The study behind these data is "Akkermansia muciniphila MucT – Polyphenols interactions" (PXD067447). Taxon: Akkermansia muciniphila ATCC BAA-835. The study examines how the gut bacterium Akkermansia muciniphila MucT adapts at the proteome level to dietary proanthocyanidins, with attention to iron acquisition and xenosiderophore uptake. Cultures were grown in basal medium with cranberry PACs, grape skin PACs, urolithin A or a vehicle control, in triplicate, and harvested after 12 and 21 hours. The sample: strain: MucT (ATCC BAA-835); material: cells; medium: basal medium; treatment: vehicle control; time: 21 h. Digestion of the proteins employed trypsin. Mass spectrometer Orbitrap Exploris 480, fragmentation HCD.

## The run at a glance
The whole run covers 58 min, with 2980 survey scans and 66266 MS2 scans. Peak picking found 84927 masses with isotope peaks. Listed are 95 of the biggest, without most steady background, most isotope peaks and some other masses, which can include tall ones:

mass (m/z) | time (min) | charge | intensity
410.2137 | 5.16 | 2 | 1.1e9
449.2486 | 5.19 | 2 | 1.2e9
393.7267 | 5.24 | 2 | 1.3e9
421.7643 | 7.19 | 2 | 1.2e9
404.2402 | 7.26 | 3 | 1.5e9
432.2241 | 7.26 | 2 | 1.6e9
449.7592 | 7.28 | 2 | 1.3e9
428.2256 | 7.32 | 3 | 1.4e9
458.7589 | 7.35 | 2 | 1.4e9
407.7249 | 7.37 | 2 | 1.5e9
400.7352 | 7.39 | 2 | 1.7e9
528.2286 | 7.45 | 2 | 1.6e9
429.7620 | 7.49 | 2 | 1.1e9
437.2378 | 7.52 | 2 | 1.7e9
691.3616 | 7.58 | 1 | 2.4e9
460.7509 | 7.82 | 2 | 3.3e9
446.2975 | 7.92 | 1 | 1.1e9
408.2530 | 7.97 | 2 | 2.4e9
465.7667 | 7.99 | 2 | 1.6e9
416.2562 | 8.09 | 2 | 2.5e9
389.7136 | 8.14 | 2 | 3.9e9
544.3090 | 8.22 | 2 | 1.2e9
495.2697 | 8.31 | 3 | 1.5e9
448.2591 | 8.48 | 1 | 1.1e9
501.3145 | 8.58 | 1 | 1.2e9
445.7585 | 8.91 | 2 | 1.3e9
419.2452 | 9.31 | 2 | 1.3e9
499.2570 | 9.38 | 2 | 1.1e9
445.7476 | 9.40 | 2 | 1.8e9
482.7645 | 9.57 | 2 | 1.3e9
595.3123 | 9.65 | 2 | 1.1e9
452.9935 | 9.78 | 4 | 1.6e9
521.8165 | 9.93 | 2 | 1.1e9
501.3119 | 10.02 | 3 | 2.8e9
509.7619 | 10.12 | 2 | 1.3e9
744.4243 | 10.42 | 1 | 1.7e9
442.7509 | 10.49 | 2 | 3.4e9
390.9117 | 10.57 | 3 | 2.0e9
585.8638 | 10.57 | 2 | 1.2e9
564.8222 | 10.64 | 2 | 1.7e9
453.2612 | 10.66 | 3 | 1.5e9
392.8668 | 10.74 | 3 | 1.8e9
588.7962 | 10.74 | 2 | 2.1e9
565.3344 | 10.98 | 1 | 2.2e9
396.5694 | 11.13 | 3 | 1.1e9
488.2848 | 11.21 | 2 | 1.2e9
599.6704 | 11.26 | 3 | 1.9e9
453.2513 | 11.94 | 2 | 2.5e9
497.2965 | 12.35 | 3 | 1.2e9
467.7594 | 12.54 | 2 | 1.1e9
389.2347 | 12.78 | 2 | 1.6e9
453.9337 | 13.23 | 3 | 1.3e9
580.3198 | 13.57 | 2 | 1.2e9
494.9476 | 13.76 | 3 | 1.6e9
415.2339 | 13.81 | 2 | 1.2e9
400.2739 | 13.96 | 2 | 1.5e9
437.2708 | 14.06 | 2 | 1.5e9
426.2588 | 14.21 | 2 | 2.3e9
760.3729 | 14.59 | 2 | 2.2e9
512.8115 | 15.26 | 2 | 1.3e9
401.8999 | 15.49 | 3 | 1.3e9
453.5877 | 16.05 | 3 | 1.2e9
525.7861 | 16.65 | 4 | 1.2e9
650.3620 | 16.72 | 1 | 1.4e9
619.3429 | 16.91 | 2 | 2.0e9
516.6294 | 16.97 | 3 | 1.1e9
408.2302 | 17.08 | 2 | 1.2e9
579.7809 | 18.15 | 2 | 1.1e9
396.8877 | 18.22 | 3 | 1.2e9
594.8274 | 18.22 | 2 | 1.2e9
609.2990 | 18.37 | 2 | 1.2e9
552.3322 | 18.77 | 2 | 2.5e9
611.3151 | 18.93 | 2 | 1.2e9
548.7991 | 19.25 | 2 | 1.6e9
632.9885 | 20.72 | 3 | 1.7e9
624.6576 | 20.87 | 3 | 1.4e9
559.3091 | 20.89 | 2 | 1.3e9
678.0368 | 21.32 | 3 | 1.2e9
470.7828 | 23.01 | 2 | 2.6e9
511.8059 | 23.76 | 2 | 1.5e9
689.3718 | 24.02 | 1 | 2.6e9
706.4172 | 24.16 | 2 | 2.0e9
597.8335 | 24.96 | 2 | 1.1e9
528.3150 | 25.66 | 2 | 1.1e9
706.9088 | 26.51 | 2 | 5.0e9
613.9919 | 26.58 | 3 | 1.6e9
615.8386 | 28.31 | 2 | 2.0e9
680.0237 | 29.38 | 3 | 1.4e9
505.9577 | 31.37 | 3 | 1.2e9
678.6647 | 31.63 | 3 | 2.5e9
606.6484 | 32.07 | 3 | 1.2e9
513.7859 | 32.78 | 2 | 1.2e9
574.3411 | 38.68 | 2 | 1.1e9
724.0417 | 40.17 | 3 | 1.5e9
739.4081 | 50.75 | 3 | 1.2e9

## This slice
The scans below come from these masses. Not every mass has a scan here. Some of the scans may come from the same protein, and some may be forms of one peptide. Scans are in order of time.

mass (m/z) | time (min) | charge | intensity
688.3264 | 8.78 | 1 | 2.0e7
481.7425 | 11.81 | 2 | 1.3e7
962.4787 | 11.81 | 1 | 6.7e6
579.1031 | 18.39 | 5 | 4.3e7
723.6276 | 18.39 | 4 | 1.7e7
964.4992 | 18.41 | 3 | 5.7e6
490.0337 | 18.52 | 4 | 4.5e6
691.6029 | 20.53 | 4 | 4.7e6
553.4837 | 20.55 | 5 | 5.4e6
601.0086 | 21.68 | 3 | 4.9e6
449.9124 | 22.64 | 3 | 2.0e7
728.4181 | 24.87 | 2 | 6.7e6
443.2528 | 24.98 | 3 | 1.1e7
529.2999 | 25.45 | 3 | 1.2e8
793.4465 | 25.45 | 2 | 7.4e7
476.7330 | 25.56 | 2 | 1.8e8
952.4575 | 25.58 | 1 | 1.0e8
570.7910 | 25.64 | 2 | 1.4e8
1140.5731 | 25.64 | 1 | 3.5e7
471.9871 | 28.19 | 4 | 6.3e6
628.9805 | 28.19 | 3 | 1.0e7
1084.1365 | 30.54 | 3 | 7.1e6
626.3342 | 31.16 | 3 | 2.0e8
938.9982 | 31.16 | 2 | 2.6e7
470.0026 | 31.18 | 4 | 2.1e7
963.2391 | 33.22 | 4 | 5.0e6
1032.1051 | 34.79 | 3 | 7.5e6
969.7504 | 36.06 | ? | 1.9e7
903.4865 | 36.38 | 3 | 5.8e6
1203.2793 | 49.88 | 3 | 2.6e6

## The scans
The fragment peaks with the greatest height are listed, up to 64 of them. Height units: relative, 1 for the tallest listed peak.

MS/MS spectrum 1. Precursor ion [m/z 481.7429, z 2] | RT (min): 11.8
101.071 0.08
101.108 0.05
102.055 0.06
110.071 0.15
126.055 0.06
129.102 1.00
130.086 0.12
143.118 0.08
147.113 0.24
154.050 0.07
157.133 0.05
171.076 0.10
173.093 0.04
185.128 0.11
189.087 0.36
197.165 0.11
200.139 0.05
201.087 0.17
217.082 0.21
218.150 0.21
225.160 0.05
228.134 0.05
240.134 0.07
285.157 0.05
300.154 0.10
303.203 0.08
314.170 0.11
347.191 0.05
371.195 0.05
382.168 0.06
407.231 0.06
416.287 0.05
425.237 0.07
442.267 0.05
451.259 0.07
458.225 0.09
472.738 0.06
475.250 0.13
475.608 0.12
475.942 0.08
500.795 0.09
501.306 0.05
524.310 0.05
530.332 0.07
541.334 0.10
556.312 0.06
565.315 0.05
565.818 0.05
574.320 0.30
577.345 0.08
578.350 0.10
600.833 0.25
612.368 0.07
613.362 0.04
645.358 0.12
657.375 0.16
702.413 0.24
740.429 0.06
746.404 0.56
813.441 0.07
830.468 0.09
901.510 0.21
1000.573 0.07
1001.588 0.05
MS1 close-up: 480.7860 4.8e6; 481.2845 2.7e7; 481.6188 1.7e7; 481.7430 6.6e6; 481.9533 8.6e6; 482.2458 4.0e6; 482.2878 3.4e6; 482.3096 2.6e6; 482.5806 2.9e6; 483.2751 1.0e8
Best match: SETDNLGVK
P(correct): 99%
Fragment assignments:
m/z 101.11: imm(K)
m/z 102.06: imm(E)
m/z 129.10: y1-H2O
m/z 130.09: y1-NH3
m/z 147.11: y1
m/z 189.09: a2
m/z 217.08: b2
m/z 285.16: internal-NLG
m/z 303.20: y3
m/z 416.29: y4
m/z 472.74: precursor-H2O^2+
m/z 530.33: y5
m/z 645.36: y6
m/z 746.40: y7

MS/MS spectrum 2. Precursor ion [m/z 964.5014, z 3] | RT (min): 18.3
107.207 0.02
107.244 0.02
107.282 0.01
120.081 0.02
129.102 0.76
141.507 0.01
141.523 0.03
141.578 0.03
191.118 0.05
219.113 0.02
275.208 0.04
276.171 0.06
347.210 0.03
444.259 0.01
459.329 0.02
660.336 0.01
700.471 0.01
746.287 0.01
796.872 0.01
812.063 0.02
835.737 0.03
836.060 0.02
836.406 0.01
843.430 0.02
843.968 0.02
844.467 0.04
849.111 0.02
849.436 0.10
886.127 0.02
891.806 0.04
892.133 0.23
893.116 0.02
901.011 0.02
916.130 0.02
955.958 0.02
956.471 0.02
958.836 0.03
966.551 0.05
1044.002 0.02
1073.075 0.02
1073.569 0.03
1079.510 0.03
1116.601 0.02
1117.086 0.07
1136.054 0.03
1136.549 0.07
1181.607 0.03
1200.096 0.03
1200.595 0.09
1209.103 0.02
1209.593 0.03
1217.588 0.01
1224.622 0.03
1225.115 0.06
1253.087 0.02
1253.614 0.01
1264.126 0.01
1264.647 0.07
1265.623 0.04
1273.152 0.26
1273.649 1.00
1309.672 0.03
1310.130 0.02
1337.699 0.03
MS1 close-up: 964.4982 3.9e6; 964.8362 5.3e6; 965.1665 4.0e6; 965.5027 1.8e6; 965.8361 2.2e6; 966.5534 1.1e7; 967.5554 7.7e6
Best match: AFKPSESSEELPHAERQHMLQAIKK
P(correct): 90%
Fragment assignments:
m/z 120.08: imm(F)
m/z 129.10: y1-H2O
m/z 191.12: a2
m/z 219.11: b2
m/z 275.21: y2
m/z 347.21: b3
m/z 444.26: b4
m/z 459.33: y4
m/z 660.34: b6
m/z 700.47: y6
m/z 843.97: y14^2+
m/z 958.84: precursor-NH3^3+
m/z 1073.08: y18^2+
m/z 1073.57: y18^2+ M+1
m/z 1224.62: y21^2+
m/z 1225.12: y21^2+ M+1
m/z 1264.13: y22-H2O^2+
m/z 1264.65: y22-NH3^2+
m/z 1273.15: y22^2+

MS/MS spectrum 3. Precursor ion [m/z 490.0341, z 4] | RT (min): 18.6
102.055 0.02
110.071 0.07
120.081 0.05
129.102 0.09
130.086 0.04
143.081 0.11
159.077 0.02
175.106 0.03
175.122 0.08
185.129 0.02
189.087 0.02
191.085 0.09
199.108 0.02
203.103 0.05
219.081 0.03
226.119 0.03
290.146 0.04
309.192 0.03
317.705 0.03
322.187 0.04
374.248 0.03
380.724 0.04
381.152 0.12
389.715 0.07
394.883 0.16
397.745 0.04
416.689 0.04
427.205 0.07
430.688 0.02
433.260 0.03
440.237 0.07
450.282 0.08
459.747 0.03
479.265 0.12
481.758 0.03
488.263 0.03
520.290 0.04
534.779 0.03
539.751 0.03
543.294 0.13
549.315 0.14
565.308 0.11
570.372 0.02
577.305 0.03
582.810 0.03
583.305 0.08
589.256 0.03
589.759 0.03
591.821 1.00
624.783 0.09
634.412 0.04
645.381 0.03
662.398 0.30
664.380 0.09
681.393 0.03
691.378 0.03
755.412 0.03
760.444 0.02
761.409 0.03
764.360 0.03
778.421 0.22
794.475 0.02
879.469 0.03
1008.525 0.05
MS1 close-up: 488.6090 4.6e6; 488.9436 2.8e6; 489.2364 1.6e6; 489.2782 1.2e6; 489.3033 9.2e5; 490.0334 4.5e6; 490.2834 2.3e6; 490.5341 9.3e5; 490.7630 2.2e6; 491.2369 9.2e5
Best match: IAHLNLLPQGQPERSKR
P(correct): 99%
Fragment assignments:
m/z 102.06: imm(E)
m/z 110.07: imm(H)
m/z 185.13: b2
m/z 226.12: internal-PQ
m/z 322.19: b3
m/z 394.88: y10^3+
m/z 479.27: y8^2+
m/z 534.78: y9-NH3^2+
m/z 543.29: y9^2+
m/z 549.32: b5
m/z 582.81: y10-H2O^2+
m/z 583.31: y10-NH3^2+
m/z 591.82: y10^2+
m/z 662.40: b6
m/z 755.41: y6-NH3

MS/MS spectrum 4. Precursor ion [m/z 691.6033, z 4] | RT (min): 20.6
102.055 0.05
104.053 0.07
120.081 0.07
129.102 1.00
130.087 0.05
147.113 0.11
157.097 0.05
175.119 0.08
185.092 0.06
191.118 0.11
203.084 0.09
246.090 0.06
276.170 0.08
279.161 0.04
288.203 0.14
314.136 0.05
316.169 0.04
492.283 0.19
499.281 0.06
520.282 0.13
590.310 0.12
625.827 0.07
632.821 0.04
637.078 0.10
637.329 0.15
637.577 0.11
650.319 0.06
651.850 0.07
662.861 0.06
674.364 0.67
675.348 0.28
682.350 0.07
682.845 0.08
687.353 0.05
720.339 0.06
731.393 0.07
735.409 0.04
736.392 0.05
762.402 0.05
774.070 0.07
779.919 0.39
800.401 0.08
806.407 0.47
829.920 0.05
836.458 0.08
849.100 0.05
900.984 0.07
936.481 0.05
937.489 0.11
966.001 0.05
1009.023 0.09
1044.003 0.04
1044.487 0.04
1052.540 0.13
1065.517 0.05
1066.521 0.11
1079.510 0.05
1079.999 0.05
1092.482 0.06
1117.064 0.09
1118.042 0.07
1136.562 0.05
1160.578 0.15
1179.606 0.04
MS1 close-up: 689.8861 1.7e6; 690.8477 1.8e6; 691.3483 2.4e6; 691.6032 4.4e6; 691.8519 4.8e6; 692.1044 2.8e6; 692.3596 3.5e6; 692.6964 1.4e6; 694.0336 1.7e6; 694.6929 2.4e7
Compared with scan 2, this peptide measures about 128.10 Da lighter. Moved by the same mass, divided by the ion's charge: that scan's y2 to 147.11 (y1 here), y14^2+ to 779.92 (y13^2+ here), y18^2+ to 1009.02 (y17^2+ here), y21^2+ to 1160.58 (y20^2+ here).
Best match: AFKPSESSEELPHAERQHMLQAIK
P(correct): 99%
Fragment assignments:
m/z 102.06: imm(E)
m/z 104.05: imm(M)
m/z 120.08: imm(F)
m/z 129.10: y1-H2O
m/z 130.09: y1-NH3
m/z 147.11: y1
m/z 191.12: a2
m/z 314.14: internal-PSE
m/z 520.28: y13^3+
m/z 637.08: y22^4+
m/z 637.33: y22^4+ M+1
m/z 637.58: y22^4+ M+2
m/z 662.86: y11^2+
m/z 687.35: precursor-NH3^4+
m/z 720.34: b13^2+
m/z 731.39: y12^2+
m/z 779.92: y13^2+
m/z 806.41: y21^3+
m/z 836.46: y14^2+
m/z 849.10: y22^3+
m/z 900.98: y15^2+
m/z 1009.02: y17^2+
m/z 1044.00: y18-NH3^2+
m/z 1052.54: y18^2+
m/z 1092.48: b10
m/z 1117.06: y19^2+
m/z 1160.58: y20^2+

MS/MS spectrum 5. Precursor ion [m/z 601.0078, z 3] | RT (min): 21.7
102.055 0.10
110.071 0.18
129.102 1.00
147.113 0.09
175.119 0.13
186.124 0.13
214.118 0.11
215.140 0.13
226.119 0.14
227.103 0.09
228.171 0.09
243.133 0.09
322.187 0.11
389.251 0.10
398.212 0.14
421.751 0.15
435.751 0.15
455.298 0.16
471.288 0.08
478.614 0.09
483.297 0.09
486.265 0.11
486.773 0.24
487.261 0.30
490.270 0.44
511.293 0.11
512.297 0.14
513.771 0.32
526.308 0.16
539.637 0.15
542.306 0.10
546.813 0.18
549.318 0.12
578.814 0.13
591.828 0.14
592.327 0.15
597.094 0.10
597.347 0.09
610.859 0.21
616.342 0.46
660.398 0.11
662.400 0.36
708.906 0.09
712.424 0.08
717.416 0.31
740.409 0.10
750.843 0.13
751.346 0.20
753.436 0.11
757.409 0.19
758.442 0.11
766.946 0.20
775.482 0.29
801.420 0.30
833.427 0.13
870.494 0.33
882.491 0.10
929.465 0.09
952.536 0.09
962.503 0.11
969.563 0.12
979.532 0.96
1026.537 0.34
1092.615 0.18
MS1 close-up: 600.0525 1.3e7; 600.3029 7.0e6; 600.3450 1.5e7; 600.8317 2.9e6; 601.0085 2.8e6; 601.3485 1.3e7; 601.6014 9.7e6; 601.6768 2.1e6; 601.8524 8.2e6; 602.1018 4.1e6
Against scan 3, this peptide measures about 156.11 Da lighter. The peaks in common include that scan's b3, b5 and b6. Moved by the same mass, divided by the ion's charge: scan 3's y10^2+ to 513.77 (y9^2+ here).
Best match: IAHLNLLPQGQPERSK
P(correct): 99%
Fragment assignments:
m/z 102.06: imm(E)
m/z 110.07: imm(H)
m/z 129.10: y1-H2O
m/z 147.11: y1
m/z 322.19: b3
m/z 513.77: y9^2+
m/z 539.64: y14^3+
m/z 549.32: b5
m/z 616.34: y5
m/z 662.40: b6
m/z 740.41: y13^2+
m/z 775.48: b7
m/z 801.42: y7
m/z 1026.54: y9

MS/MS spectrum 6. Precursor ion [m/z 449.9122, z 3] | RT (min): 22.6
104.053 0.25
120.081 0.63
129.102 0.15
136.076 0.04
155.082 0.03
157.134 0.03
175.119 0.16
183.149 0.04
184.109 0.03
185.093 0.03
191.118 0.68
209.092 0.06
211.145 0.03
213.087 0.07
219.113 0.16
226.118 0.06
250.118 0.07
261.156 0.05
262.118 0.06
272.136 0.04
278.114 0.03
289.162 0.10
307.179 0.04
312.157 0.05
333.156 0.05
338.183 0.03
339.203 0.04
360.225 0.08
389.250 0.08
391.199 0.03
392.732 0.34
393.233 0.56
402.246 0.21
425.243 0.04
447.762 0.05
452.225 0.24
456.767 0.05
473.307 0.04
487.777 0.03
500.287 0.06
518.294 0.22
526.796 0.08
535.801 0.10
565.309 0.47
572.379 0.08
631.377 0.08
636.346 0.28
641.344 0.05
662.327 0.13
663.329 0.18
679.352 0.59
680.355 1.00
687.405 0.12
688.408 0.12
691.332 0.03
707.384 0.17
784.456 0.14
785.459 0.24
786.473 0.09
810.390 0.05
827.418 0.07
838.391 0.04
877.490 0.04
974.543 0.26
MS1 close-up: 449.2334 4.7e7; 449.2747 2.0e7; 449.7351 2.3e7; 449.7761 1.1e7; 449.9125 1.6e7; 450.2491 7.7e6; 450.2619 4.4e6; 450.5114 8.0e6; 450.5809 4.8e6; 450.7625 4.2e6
Best match: MNKPGLAALNYR
P(correct): 99%
Fragment assignments:
m/z 104.05: imm(M)
m/z 136.08: imm(Y)
m/z 175.12: y1
m/z 338.18: y2
m/z 339.20: internal-PGLA
m/z 391.20: internal-LNY
m/z 452.23: y3
m/z 487.78: y9^2+
m/z 565.31: y4
m/z 636.35: y5
m/z 641.34: b6
m/z 707.38: y6
m/z 877.49: y8
m/z 974.54: y9
Likely also present: IPDVIVGGK (2+, m/z 449.27): b2 211.15, y3 261.16, y4 360.23, y5 473.31, y6 572.38, y7 687.41, y8 784.46

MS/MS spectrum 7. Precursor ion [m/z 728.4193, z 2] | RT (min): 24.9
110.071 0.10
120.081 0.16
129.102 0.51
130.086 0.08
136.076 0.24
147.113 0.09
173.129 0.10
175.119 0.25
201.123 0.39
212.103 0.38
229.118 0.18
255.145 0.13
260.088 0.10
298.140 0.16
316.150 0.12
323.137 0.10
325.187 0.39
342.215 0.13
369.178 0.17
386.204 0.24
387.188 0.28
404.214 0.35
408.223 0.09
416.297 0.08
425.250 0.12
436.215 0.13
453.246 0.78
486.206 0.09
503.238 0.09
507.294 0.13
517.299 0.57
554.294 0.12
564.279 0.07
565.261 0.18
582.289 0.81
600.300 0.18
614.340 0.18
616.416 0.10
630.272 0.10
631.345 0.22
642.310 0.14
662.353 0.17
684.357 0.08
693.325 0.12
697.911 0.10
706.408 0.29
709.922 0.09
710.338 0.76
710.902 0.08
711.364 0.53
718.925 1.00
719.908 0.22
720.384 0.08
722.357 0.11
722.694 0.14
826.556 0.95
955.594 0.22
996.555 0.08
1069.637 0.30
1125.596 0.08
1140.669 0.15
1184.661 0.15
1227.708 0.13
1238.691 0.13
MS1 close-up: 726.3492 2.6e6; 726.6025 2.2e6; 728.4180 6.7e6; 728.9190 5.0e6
Best match: DLSANEPITVKIR
P(correct): 90%
Fragment assignments:
m/z 175.12: y1
m/z 201.12: a2
m/z 229.12: b2
m/z 298.14: b3-H2O
m/z 316.15: b3
m/z 369.18: b4-H2O
m/z 386.20: internal-LSAN
m/z 387.19: b4
m/z 416.30: y3
m/z 616.42: y5
m/z 630.27: b6
m/z 719.91: precursor-NH3^2+
m/z 826.56: y7
m/z 955.59: y8
m/z 1069.64: y9
m/z 1140.67: y10
m/z 1227.71: y11

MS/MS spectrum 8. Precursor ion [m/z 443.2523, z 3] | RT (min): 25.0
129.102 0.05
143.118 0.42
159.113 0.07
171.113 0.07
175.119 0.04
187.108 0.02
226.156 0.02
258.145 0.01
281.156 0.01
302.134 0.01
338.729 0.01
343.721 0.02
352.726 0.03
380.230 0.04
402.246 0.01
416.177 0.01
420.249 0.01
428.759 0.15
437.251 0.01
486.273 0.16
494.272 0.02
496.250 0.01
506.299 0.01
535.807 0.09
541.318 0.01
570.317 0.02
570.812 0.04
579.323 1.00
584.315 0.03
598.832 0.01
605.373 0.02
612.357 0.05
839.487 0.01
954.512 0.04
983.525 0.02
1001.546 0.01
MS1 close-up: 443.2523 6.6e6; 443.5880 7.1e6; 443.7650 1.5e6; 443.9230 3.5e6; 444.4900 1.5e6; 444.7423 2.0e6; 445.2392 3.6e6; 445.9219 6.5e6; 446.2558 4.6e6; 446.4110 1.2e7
Best match: GISVDNIARLNR
P(correct): 99%
Fragment assignments:
m/z 143.12: a2
m/z 159.11: internal-SV-CO
m/z 171.11: b2
m/z 175.12: y1
m/z 187.11: internal-SV
m/z 258.15: b3
m/z 302.13: internal-SVD
m/z 402.25: y3
m/z 416.18: internal-SVDN
m/z 420.25: y7-NH3^2+
m/z 428.76: y7^2+
m/z 437.25: precursor-H2O^3+
m/z 486.27: y8^2+
m/z 535.81: y9^2+
m/z 541.32: y4-NH3
m/z 570.32: y10-H2O^2+
m/z 570.81: y10-NH3^2+
m/z 579.32: y10^2+
m/z 612.36: y5-NH3
m/z 839.49: y7-NH3
m/z 954.51: y8-NH3

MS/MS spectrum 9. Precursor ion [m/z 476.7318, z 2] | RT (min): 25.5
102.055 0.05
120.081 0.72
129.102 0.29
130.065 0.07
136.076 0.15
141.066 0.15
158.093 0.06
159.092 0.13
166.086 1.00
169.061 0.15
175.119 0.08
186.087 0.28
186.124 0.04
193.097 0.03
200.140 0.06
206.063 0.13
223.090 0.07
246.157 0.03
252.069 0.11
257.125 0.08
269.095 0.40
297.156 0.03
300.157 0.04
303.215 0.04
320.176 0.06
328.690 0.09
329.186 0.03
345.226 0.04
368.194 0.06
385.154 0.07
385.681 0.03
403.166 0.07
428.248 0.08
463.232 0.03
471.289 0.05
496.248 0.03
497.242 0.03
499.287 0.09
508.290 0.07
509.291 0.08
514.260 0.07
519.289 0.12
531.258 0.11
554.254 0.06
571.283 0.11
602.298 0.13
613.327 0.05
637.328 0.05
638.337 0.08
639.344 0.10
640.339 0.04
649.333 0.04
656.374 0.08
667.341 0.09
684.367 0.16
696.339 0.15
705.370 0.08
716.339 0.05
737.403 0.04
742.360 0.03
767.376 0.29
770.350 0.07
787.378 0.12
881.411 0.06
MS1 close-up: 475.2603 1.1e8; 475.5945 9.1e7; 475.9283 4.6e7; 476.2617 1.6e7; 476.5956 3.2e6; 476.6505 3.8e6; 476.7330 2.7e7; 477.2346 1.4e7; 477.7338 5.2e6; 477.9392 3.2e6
Best match: ANAKEGLCF
P(correct): 99%
Fragment assignments:
m/z 102.06: imm(E)
m/z 120.08: imm(F)
m/z 158.09: a2
m/z 166.09: y1
m/z 169.06: b2-NH3
m/z 186.09: b2
m/z 200.14: internal-AK
m/z 257.13: b3
m/z 269.10: y2
m/z 300.16: internal-EGL
m/z 368.19: b4-NH3
m/z 385.68: b8-NH3^2+
m/z 403.17: internal-EGLC
m/z 428.25: internal-KEGL
m/z 496.25: b5-H2O
m/z 514.26: b5
m/z 554.25: b6-NH3
m/z 571.28: b6
m/z 656.37: a7
m/z 667.34: b7-NH3
m/z 684.37: b7
m/z 696.34: y6
m/z 767.38: y7
m/z 770.35: b8-NH3
m/z 787.38: b8
m/z 881.41: y8

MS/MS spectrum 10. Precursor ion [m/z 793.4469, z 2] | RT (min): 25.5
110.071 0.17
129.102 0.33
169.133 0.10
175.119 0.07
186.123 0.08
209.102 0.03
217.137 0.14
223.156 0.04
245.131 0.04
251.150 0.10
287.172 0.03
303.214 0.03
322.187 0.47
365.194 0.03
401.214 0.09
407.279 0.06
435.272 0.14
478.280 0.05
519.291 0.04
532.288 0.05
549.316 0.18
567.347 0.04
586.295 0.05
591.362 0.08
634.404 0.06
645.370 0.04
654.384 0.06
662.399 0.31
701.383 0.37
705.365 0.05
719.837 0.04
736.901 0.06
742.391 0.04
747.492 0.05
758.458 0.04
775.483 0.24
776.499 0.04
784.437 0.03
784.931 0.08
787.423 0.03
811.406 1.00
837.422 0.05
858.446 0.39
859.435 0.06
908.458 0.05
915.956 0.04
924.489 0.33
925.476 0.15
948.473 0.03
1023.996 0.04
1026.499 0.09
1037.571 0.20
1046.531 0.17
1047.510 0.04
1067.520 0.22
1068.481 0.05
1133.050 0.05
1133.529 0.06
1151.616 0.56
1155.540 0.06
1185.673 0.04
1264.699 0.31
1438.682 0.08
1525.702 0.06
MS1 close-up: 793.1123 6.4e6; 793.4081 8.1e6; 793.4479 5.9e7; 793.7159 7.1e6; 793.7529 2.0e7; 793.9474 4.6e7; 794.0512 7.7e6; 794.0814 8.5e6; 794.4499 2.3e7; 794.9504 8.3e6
Compared with scan 5, the neutral mass is about 215.12 Da lighter. Shared peaks include scan 5's b3, b5, b6 and b7. Shifted by that mass: that scan's y5 to 401.21 (y3 here), y7 to 586.30 (y5 here), y9 to 811.41 (y7 here).
Best match: IAHLNLLPQGQPER
P(correct): 99%
Fragment assignments:
m/z 110.07: imm(H)
m/z 175.12: y1
m/z 209.10: internal-AH
m/z 223.16: internal-HL-CO
m/z 251.15: internal-HL
m/z 322.19: b3
m/z 365.19: internal-HLN
m/z 401.21: y3
m/z 407.28: a4
m/z 435.27: b4
m/z 478.28: internal-HLNL
m/z 519.29: y9^2+
m/z 532.29: b5-NH3
m/z 549.32: b5
m/z 586.30: y5
m/z 634.40: a6
m/z 645.37: b6-NH3
m/z 662.40: b6
m/z 701.38: y12^2+
m/z 736.90: y13^2+
m/z 747.49: a7
m/z 758.46: b7-NH3
m/z 775.48: b7
m/z 784.44: precursor-H2O^2+
m/z 784.93: precursor-NH3^2+
m/z 811.41: y7
m/z 924.49: y8
m/z 1037.57: y9
m/z 1151.62: y10
m/z 1185.67: b11
m/z 1264.70: y11
Likely also present: TGKPVEKLSPWETGYWSEKR (3+, m/z 793.41): b3 287.17, y2 303.21, y5 705.37, y8 1026.50, y9 1155.54, y11 1438.68, y12 1525.70

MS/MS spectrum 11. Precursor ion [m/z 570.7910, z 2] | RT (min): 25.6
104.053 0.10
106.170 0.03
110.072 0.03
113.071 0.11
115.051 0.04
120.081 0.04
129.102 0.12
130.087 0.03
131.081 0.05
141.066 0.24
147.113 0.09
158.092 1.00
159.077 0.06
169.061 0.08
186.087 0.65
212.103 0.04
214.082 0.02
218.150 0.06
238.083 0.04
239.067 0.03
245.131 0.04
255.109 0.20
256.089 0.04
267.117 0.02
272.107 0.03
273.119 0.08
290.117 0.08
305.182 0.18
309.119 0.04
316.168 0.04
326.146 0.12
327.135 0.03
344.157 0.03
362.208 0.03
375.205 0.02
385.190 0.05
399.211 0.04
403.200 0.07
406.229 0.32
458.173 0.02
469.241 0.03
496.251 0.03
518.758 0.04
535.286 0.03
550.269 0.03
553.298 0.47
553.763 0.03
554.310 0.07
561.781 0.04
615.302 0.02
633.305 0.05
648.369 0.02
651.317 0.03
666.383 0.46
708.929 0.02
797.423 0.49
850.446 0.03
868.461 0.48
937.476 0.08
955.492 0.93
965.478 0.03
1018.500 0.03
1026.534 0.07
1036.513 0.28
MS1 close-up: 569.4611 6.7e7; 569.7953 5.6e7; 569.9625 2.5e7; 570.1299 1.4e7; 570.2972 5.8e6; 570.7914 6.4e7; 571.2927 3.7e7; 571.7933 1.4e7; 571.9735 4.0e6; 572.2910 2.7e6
Best match: NASAMLFTSAK
P(correct): 99%
Fragment assignments:
m/z 104.05: imm(M)
m/z 120.08: imm(F)
m/z 129.10: y1-H2O
m/z 130.09: y1-NH3
m/z 131.08: internal-AS-CO
m/z 141.07: internal-AS-H2O
m/z 147.11: y1
m/z 158.09: a2
m/z 159.08: internal-AS
m/z 169.06: b2-NH3
m/z 186.09: b2
m/z 218.15: y2
m/z 245.13: internal-ML
m/z 255.11: b3-H2O
m/z 272.11: internal-SAM-H2O
m/z 273.12: b3
m/z 290.12: internal-SAM
m/z 305.18: y3
m/z 316.17: internal-AML
m/z 326.15: b4-H2O
m/z 344.16: b4
m/z 362.21: internal-LFT
m/z 399.21: y7^2+
m/z 403.20: internal-SAML
m/z 406.23: y4
m/z 458.17: b5-NH3
m/z 469.24: y9-H2O^2+
m/z 535.29: y5-H2O
m/z 553.30: y5
m/z 561.78: precursor-H2O^2+
m/z 648.37: y6-H2O
m/z 666.38: y6
m/z 797.42: y7
m/z 850.45: y8-H2O
m/z 868.46: y8
m/z 937.48: y9-H2O
m/z 955.49: y9
m/z 1026.53: y10

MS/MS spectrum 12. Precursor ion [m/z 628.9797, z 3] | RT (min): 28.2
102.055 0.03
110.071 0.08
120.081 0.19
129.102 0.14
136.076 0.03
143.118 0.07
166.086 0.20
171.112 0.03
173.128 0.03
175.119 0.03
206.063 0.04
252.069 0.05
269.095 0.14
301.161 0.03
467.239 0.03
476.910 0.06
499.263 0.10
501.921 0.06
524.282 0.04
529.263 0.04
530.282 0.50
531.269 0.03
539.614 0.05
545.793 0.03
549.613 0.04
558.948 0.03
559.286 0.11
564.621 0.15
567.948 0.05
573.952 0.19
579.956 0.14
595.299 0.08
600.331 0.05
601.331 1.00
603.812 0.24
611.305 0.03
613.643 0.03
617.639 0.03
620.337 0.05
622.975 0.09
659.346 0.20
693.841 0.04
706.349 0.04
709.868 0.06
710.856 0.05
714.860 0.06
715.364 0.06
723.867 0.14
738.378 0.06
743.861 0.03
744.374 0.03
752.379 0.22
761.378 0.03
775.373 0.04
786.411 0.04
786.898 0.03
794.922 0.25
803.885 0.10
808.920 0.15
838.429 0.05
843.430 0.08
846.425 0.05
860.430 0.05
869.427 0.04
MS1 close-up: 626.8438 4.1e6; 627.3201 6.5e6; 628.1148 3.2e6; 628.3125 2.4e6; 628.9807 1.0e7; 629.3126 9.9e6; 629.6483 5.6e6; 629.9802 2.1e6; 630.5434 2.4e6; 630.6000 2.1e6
Best match: LNRDFMRANAKEGLCF
P(correct): 99%
Fragment assignments:
m/z 102.06: imm(E)
m/z 120.08: imm(F)
m/z 166.09: y1
m/z 269.10: y2
m/z 467.24: b7^2+
m/z 499.26: b4
m/z 595.30: b10^2+
m/z 622.98: precursor-H2O^3+
m/z 659.35: b11^2+
m/z 693.84: y12^2+
m/z 714.86: b12-H2O^2+
m/z 715.36: b12-H2O^2+ M+1
m/z 723.87: b12^2+
m/z 743.86: b13-NH3^2+
m/z 752.38: b13^2+
m/z 808.92: b14^2+
m/z 860.43: b15^2+

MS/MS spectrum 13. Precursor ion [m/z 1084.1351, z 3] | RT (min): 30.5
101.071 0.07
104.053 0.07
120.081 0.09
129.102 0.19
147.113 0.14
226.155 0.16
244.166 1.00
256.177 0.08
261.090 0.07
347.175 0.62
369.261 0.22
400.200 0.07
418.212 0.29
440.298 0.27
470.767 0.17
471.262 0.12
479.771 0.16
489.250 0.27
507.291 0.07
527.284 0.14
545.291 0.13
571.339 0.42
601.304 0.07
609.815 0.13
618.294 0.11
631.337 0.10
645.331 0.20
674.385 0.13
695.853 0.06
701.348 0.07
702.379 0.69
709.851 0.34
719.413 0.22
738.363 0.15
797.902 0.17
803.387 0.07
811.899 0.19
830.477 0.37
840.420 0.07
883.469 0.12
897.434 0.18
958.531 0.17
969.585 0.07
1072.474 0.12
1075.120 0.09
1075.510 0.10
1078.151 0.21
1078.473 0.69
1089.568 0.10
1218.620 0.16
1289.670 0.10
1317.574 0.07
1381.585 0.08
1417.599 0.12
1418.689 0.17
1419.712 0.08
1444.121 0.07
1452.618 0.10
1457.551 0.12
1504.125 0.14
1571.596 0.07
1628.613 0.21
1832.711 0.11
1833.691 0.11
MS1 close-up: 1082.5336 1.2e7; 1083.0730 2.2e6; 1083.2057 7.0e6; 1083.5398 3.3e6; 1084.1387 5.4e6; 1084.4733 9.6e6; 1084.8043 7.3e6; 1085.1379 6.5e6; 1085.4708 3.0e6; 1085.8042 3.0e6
Best match: RVLAMMKQM(+15.99)EAEGFGNCT(-18.01)NQYECEAACPK
P(correct): 15%
Runners-up: RVLAMMKQM(+15.99)EAEGFGNCTNQYE(-18.01)CEAACPK (prob. 10%); RVLAMMKQM(+15.99)E(-18.01)AEGFGNCTNQYECEAACPK (prob. 5%); RVLAMMKQM(+15.99)EAE(-18.01)GFGNCTNQYECEAACPK (prob. 5%)
Same sequence; the site is what is uncertain.
Fragment assignments (best match):
m/z 101.07: imm(Q)
m/z 104.05: imm(M)
m/z 120.08: b2-NH3^2+
m/z 129.10: y1-H2O
m/z 147.11: y1
m/z 226.16: y2-H2O
m/z 244.17: y2
m/z 256.18: b2
m/z 347.18: y3
m/z 369.26: b3
m/z 400.20: y4-H2O
m/z 418.21: y4
m/z 440.30: b4
m/z 470.77: b8-H2O^2+
m/z 471.26: b8-NH3^2+
m/z 479.77: b8^2+
m/z 489.25: y5
m/z 571.34: b5
m/z 618.29: y6
m/z 674.39: a6
m/z 702.38: b6
m/z 830.48: b7
m/z 958.53: b8
m/z 1381.59: b24^2+
m/z 1452.62: b26^2+
m/z 1504.13: b27^2+

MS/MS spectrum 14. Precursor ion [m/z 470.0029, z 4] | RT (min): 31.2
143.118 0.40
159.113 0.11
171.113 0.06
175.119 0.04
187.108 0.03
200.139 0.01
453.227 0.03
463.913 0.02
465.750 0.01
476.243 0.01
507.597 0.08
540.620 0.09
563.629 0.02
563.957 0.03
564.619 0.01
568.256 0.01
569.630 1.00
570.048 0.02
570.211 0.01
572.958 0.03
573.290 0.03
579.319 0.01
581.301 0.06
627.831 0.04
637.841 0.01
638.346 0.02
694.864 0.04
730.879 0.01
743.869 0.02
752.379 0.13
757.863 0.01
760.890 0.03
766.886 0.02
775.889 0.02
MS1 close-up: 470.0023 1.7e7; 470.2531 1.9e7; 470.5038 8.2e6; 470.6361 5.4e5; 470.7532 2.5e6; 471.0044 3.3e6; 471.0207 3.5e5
Relative to scan 8, the neutral mass is about 549.25 Da heavier. Recurring here: that scan's b2 and y1. Moved by the same mass, divided by the ion's charge: that scan's y8^2+ to 760.89 (y12^2+ here).
Best match: GISVDNIARLNRDFMR
P(correct): 90%
Fragment assignments:
m/z 143.12: a2
m/z 159.11: internal-SV-CO
m/z 171.11: b2
m/z 175.12: y1
m/z 187.11: internal-SV
m/z 453.23: y3
m/z 476.24: y7^2+
m/z 507.60: y12^3+
m/z 540.62: y13^3+
m/z 568.26: y4
m/z 569.63: y14^3+
m/z 581.30: y9-NH3^2+
m/z 637.84: y10-NH3^2+
m/z 638.35: y10-NH3^2+ M+1
m/z 694.86: y11-NH3^2+
m/z 760.89: y12^2+

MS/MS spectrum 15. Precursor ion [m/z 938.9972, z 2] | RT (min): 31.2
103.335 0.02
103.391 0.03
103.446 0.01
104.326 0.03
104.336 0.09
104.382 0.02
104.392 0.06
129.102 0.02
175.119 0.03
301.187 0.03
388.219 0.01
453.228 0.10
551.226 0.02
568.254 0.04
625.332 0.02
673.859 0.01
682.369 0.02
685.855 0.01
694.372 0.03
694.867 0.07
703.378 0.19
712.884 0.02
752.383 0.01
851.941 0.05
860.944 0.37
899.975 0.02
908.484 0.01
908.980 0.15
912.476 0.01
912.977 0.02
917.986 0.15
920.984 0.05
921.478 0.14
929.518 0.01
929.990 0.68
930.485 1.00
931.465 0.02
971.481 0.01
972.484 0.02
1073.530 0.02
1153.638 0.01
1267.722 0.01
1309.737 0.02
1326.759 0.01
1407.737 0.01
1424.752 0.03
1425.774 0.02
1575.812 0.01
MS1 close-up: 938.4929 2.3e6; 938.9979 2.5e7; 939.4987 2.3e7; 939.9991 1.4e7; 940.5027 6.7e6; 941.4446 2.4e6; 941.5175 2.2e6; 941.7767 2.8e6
Same neutral mass as scan 14, in a different charge state and at about the same time. Recurring here: scan 14's y1, y3 and y4.
Best match: GISVDNIARLNRDFMR
P(correct): 90%
Fragment assignments:
m/z 175.12: y1
m/z 453.23: y3
m/z 551.23: y4-NH3
m/z 568.25: y4
m/z 694.37: y11-H2O^2+
m/z 694.87: y11-NH3^2+
m/z 703.38: y11^2+
m/z 712.88: b13^2+
m/z 851.94: b15^2+
m/z 929.99: precursor-H2O^2+
m/z 930.49: precursor-NH3^2+
m/z 1153.64: b11
m/z 1309.74: b12
m/z 1407.74: b13-NH3
m/z 1424.75: b13

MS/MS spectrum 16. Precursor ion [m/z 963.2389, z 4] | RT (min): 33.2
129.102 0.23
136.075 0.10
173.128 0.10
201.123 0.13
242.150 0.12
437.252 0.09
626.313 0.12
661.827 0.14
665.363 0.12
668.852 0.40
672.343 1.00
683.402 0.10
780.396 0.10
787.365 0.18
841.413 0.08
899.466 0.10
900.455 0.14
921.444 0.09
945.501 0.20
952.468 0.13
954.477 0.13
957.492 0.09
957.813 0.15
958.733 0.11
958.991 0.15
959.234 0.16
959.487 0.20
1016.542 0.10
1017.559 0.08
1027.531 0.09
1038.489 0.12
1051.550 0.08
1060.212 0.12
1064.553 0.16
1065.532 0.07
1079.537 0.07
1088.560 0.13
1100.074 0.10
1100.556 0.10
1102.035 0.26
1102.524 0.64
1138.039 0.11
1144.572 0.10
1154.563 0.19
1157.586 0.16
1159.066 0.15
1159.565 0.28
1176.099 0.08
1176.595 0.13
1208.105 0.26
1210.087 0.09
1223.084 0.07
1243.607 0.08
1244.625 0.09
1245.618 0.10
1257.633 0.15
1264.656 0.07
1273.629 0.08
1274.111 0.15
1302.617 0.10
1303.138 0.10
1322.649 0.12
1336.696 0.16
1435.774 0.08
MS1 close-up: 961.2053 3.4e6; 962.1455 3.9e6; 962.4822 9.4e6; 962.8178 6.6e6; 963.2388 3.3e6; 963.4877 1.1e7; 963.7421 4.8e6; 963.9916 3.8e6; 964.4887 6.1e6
Best match: VTGTGNIHSIACPALTDASNWKLYPPNKLDPGQNTR
P(correct): 90%
Fragment assignments:
m/z 136.08: imm(Y)
m/z 173.13: a2
m/z 201.12: b2
m/z 437.25: internal-PPNK
m/z 626.31: b13^2+
m/z 661.83: b14^2+
m/z 665.36: internal-PPNKLD
m/z 668.85: y12^2+
m/z 672.34: y6
m/z 780.40: b8
m/z 787.37: y7
m/z 899.47: y24^3+
m/z 900.46: y8
m/z 957.49: y26^3+
m/z 958.73: precursor-H2O^4+
m/z 958.99: precursor-NH3^4+
m/z 959.23: precursor-NH3^4+ M+1
m/z 959.49: precursor-NH3^4+ M+2
m/z 1051.55: b11
m/z 1060.21: b30^3+
m/z 1064.55: y18^2+
m/z 1100.07: y19^2+
m/z 1154.56: b12
m/z 1157.59: y20^2+
m/z 1176.10: b23^2+
m/z 1176.60: b23^2+ M+1
m/z 1208.11: y21^2+
m/z 1257.63: b24^2+
m/z 1264.66: y22^2+
m/z 1322.65: b14
m/z 1336.70: y12

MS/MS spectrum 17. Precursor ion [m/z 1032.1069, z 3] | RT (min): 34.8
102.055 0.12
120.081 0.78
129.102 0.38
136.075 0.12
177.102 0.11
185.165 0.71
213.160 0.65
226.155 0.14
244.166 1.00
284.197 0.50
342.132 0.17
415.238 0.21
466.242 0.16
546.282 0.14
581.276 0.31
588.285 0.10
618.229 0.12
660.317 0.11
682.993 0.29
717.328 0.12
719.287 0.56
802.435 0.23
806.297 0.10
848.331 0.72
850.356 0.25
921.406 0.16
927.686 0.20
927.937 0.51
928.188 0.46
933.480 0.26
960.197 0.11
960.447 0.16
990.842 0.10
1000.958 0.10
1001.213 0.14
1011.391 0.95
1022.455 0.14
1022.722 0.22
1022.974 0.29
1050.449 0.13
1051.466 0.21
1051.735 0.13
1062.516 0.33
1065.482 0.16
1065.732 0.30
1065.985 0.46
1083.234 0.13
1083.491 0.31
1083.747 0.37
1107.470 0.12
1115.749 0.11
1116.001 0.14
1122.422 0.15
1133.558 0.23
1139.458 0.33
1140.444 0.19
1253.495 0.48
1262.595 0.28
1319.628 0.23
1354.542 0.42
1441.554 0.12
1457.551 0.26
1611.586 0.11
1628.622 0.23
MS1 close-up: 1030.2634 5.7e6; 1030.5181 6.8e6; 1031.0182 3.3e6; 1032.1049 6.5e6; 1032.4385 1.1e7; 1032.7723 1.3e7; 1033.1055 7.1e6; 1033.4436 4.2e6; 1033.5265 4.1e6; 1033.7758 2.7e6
Best match: VLAMMKQMEAEGFGNCTNQYE(-18.01)CEAACP(+15.99)K
P(correct): 40%
Fragment assignments:
m/z 102.06: imm(E)
m/z 120.08: imm(F)
m/z 129.10: y1-H2O
m/z 136.08: imm(Y)
m/z 185.17: a2
m/z 213.16: b2
m/z 284.20: b3
m/z 415.24: b4
m/z 546.28: b5
m/z 660.32: b12^2+
m/z 719.29: y7-H2O
m/z 802.44: b7
m/z 806.30: y15-NH3^2+
m/z 848.33: y8
m/z 921.41: b17^2+
m/z 933.48: b8
m/z 1011.39: y9
m/z 1062.52: b9
m/z 1122.42: y10-NH3
m/z 1133.56: b10
m/z 1139.46: y10
m/z 1253.50: y11
m/z 1262.60: b11
m/z 1319.63: b12
m/z 1354.54: y12
m/z 1457.55: y13
m/z 1611.59: y15-NH3
m/z 1628.62: y15

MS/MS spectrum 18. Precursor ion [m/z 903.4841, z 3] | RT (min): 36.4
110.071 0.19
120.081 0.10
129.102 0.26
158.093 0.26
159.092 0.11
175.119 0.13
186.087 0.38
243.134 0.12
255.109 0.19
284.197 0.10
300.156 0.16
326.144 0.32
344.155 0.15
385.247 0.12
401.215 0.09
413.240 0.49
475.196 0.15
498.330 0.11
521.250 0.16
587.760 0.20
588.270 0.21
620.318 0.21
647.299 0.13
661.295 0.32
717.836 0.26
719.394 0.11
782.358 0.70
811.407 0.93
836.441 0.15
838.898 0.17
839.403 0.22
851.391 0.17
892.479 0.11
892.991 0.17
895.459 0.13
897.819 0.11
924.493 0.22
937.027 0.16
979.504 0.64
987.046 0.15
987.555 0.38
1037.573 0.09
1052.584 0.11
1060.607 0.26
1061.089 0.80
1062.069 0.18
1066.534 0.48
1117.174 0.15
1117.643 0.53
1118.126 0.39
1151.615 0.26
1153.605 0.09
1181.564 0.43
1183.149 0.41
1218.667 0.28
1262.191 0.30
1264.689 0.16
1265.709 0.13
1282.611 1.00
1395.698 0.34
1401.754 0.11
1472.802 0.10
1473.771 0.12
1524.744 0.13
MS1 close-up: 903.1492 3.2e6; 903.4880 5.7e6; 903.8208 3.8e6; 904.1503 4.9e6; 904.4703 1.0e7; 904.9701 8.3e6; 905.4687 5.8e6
Best match: NASAMLFTSAKIAHLNLLPQGQPER via the M+1 peak
P(correct): 90%
Runners-up: NASAMLFTSAKIAHLN(+0.98)LLPQGQPER (prob. 10%)
Deamidation and a 13C precursor both add about 1 Da.
Fragment assignments (best match):
m/z 110.07: imm(H)
m/z 120.08: imm(F)
m/z 158.09: a2
m/z 175.12: y1
m/z 186.09: b2
m/z 255.11: b3-H2O
m/z 326.14: b4-H2O
m/z 344.16: b4
m/z 401.22: y3
m/z 475.20: b5
m/z 588.27: b6
m/z 811.41: y7
m/z 892.48: b17^2+
m/z 924.49: y8
m/z 987.05: y18^2+
m/z 987.56: y18^2+ M+1
m/z 1037.57: y9
m/z 1052.58: b20-H2O^2+
m/z 1151.62: y10
m/z 1264.69: y11
m/z 1401.75: y12
m/z 1472.80: y13

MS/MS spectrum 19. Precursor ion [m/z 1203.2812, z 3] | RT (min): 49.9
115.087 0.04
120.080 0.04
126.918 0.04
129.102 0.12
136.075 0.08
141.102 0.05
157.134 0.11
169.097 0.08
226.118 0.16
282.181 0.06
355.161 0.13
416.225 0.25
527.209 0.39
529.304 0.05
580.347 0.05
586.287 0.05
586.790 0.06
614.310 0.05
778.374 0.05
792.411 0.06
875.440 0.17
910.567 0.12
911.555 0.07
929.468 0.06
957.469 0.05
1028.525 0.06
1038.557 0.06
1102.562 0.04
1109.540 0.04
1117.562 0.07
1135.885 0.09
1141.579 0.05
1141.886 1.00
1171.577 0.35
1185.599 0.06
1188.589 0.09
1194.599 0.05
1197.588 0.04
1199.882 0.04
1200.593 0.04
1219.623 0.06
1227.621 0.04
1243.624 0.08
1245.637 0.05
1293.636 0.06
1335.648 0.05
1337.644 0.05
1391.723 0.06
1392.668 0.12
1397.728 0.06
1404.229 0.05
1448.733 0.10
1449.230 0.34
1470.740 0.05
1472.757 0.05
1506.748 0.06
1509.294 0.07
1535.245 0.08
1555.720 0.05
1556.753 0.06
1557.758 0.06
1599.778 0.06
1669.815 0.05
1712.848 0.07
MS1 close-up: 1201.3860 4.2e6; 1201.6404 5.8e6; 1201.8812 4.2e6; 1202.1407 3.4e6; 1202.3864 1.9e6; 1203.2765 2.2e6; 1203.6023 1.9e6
Best match: unknown

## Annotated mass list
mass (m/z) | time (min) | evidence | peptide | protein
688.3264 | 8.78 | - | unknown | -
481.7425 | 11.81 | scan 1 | SETDNLGVK | TPR repeat-containing protein (B2UMN8)
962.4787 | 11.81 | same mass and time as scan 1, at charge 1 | SETDNLGVK | TPR repeat-containing protein (B2UMN8)
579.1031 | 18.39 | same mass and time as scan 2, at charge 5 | AFKPSESSEELPHAERQHMLQAIKK | TPR repeat-containing protein (B2UMN8)
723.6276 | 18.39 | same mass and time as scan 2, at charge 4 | AFKPSESSEELPHAERQHMLQAIKK | TPR repeat-containing protein (B2UMN8)
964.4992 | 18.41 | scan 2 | AFKPSESSEELPHAERQHMLQAIKK | TPR repeat-containing protein (B2UMN8)
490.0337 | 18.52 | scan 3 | IAHLNLLPQGQPERSKR | 4Fe-4S ferredoxin iron-sulfur binding domain protein (B2UQS8)
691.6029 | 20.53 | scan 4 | AFKPSESSEELPHAERQHMLQAIK | TPR repeat-containing protein (B2UMN8)
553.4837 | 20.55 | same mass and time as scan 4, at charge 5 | AFKPSESSEELPHAERQHMLQAIK | TPR repeat-containing protein (B2UMN8)
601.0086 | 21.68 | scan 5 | IAHLNLLPQGQPERSK | 4Fe-4S ferredoxin iron-sulfur binding domain protein (B2UQS8)
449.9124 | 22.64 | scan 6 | MNKPGLAALNYR | TPR repeat-containing protein (B2UMN8)
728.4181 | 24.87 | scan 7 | DLSANEPITVKIR | TPR repeat-containing protein (B2UMN8)
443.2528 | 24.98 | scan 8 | GISVDNIARLNR | 4Fe-4S ferredoxin iron-sulfur binding domain protein (B2UQS8)
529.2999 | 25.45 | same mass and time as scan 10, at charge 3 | IAHLNLLPQGQPER | 4Fe-4S ferredoxin iron-sulfur binding domain protein (B2UQS8)
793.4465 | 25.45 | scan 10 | IAHLNLLPQGQPER | 4Fe-4S ferredoxin iron-sulfur binding domain protein (B2UQS8)
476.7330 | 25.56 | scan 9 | ANAKEGLCF | 4Fe-4S ferredoxin iron-sulfur binding domain protein (B2UQS8)
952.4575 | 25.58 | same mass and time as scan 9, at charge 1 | ANAKEGLCF | 4Fe-4S ferredoxin iron-sulfur binding domain protein (B2UQS8)
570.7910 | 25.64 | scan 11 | NASAMLFTSAK | 4Fe-4S ferredoxin iron-sulfur binding domain protein (B2UQS8)
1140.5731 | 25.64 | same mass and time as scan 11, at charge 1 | NASAMLFTSAK | 4Fe-4S ferredoxin iron-sulfur binding domain protein (B2UQS8)
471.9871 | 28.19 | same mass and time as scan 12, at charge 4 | LNRDFMRANAKEGLCF | 4Fe-4S ferredoxin iron-sulfur binding domain protein (B2UQS8)
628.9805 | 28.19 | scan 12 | LNRDFMRANAKEGLCF | 4Fe-4S ferredoxin iron-sulfur binding domain protein (B2UQS8)
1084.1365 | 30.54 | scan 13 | RVLAMMKQM(+15.99)EAEGFGNCT(-18.01)NQYECEAACPK (only a guess) | 4Fe-4S ferredoxin iron-sulfur binding domain protein (B2UQS8), if the peptide is right
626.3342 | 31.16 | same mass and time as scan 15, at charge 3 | GISVDNIARLNRDFMR | 4Fe-4S ferredoxin iron-sulfur binding domain protein (B2UQS8)
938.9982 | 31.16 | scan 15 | GISVDNIARLNRDFMR | 4Fe-4S ferredoxin iron-sulfur binding domain protein (B2UQS8)
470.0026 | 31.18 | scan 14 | GISVDNIARLNRDFMR | 4Fe-4S ferredoxin iron-sulfur binding domain protein (B2UQS8)
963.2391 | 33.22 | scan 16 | VTGTGNIHSIACPALTDASNWKLYPPNKLDPGQNTR | TPR repeat-containing protein (B2UMN8)
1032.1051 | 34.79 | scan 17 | VLAMMKQMEAEGFGNCTNQYE(-18.01)CEAACP(+15.99)K (only a guess) | 4Fe-4S ferredoxin iron-sulfur binding domain protein (B2UQS8), if the peptide is right
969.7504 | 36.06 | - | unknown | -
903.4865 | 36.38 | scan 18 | NASAMLFTSAKIAHLNLLPQGQPER via the M+1 peak | 4Fe-4S ferredoxin iron-sulfur binding domain protein (B2UQS8)
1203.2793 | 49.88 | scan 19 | unknown | -

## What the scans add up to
- Scans 1, 2, 4, 6, 7 and 16: 6 peptides of TPR repeat-containing protein (Amuc_1776, B2UMN8). These scans cover residues 296-344, 528-552, 578-586 and 628-639 of its 804 residues.
- Scans 3, 5, 8, 9, 10, 11, 12, 14, 15 and 18: 9 peptides of 4Fe-4S ferredoxin iron-sulfur binding domain protein (Amuc_0984, B2UQS8). These scans cover residues 175-202 and 231-255 of its 255 residues. Scans 13 and 17 may belong here too.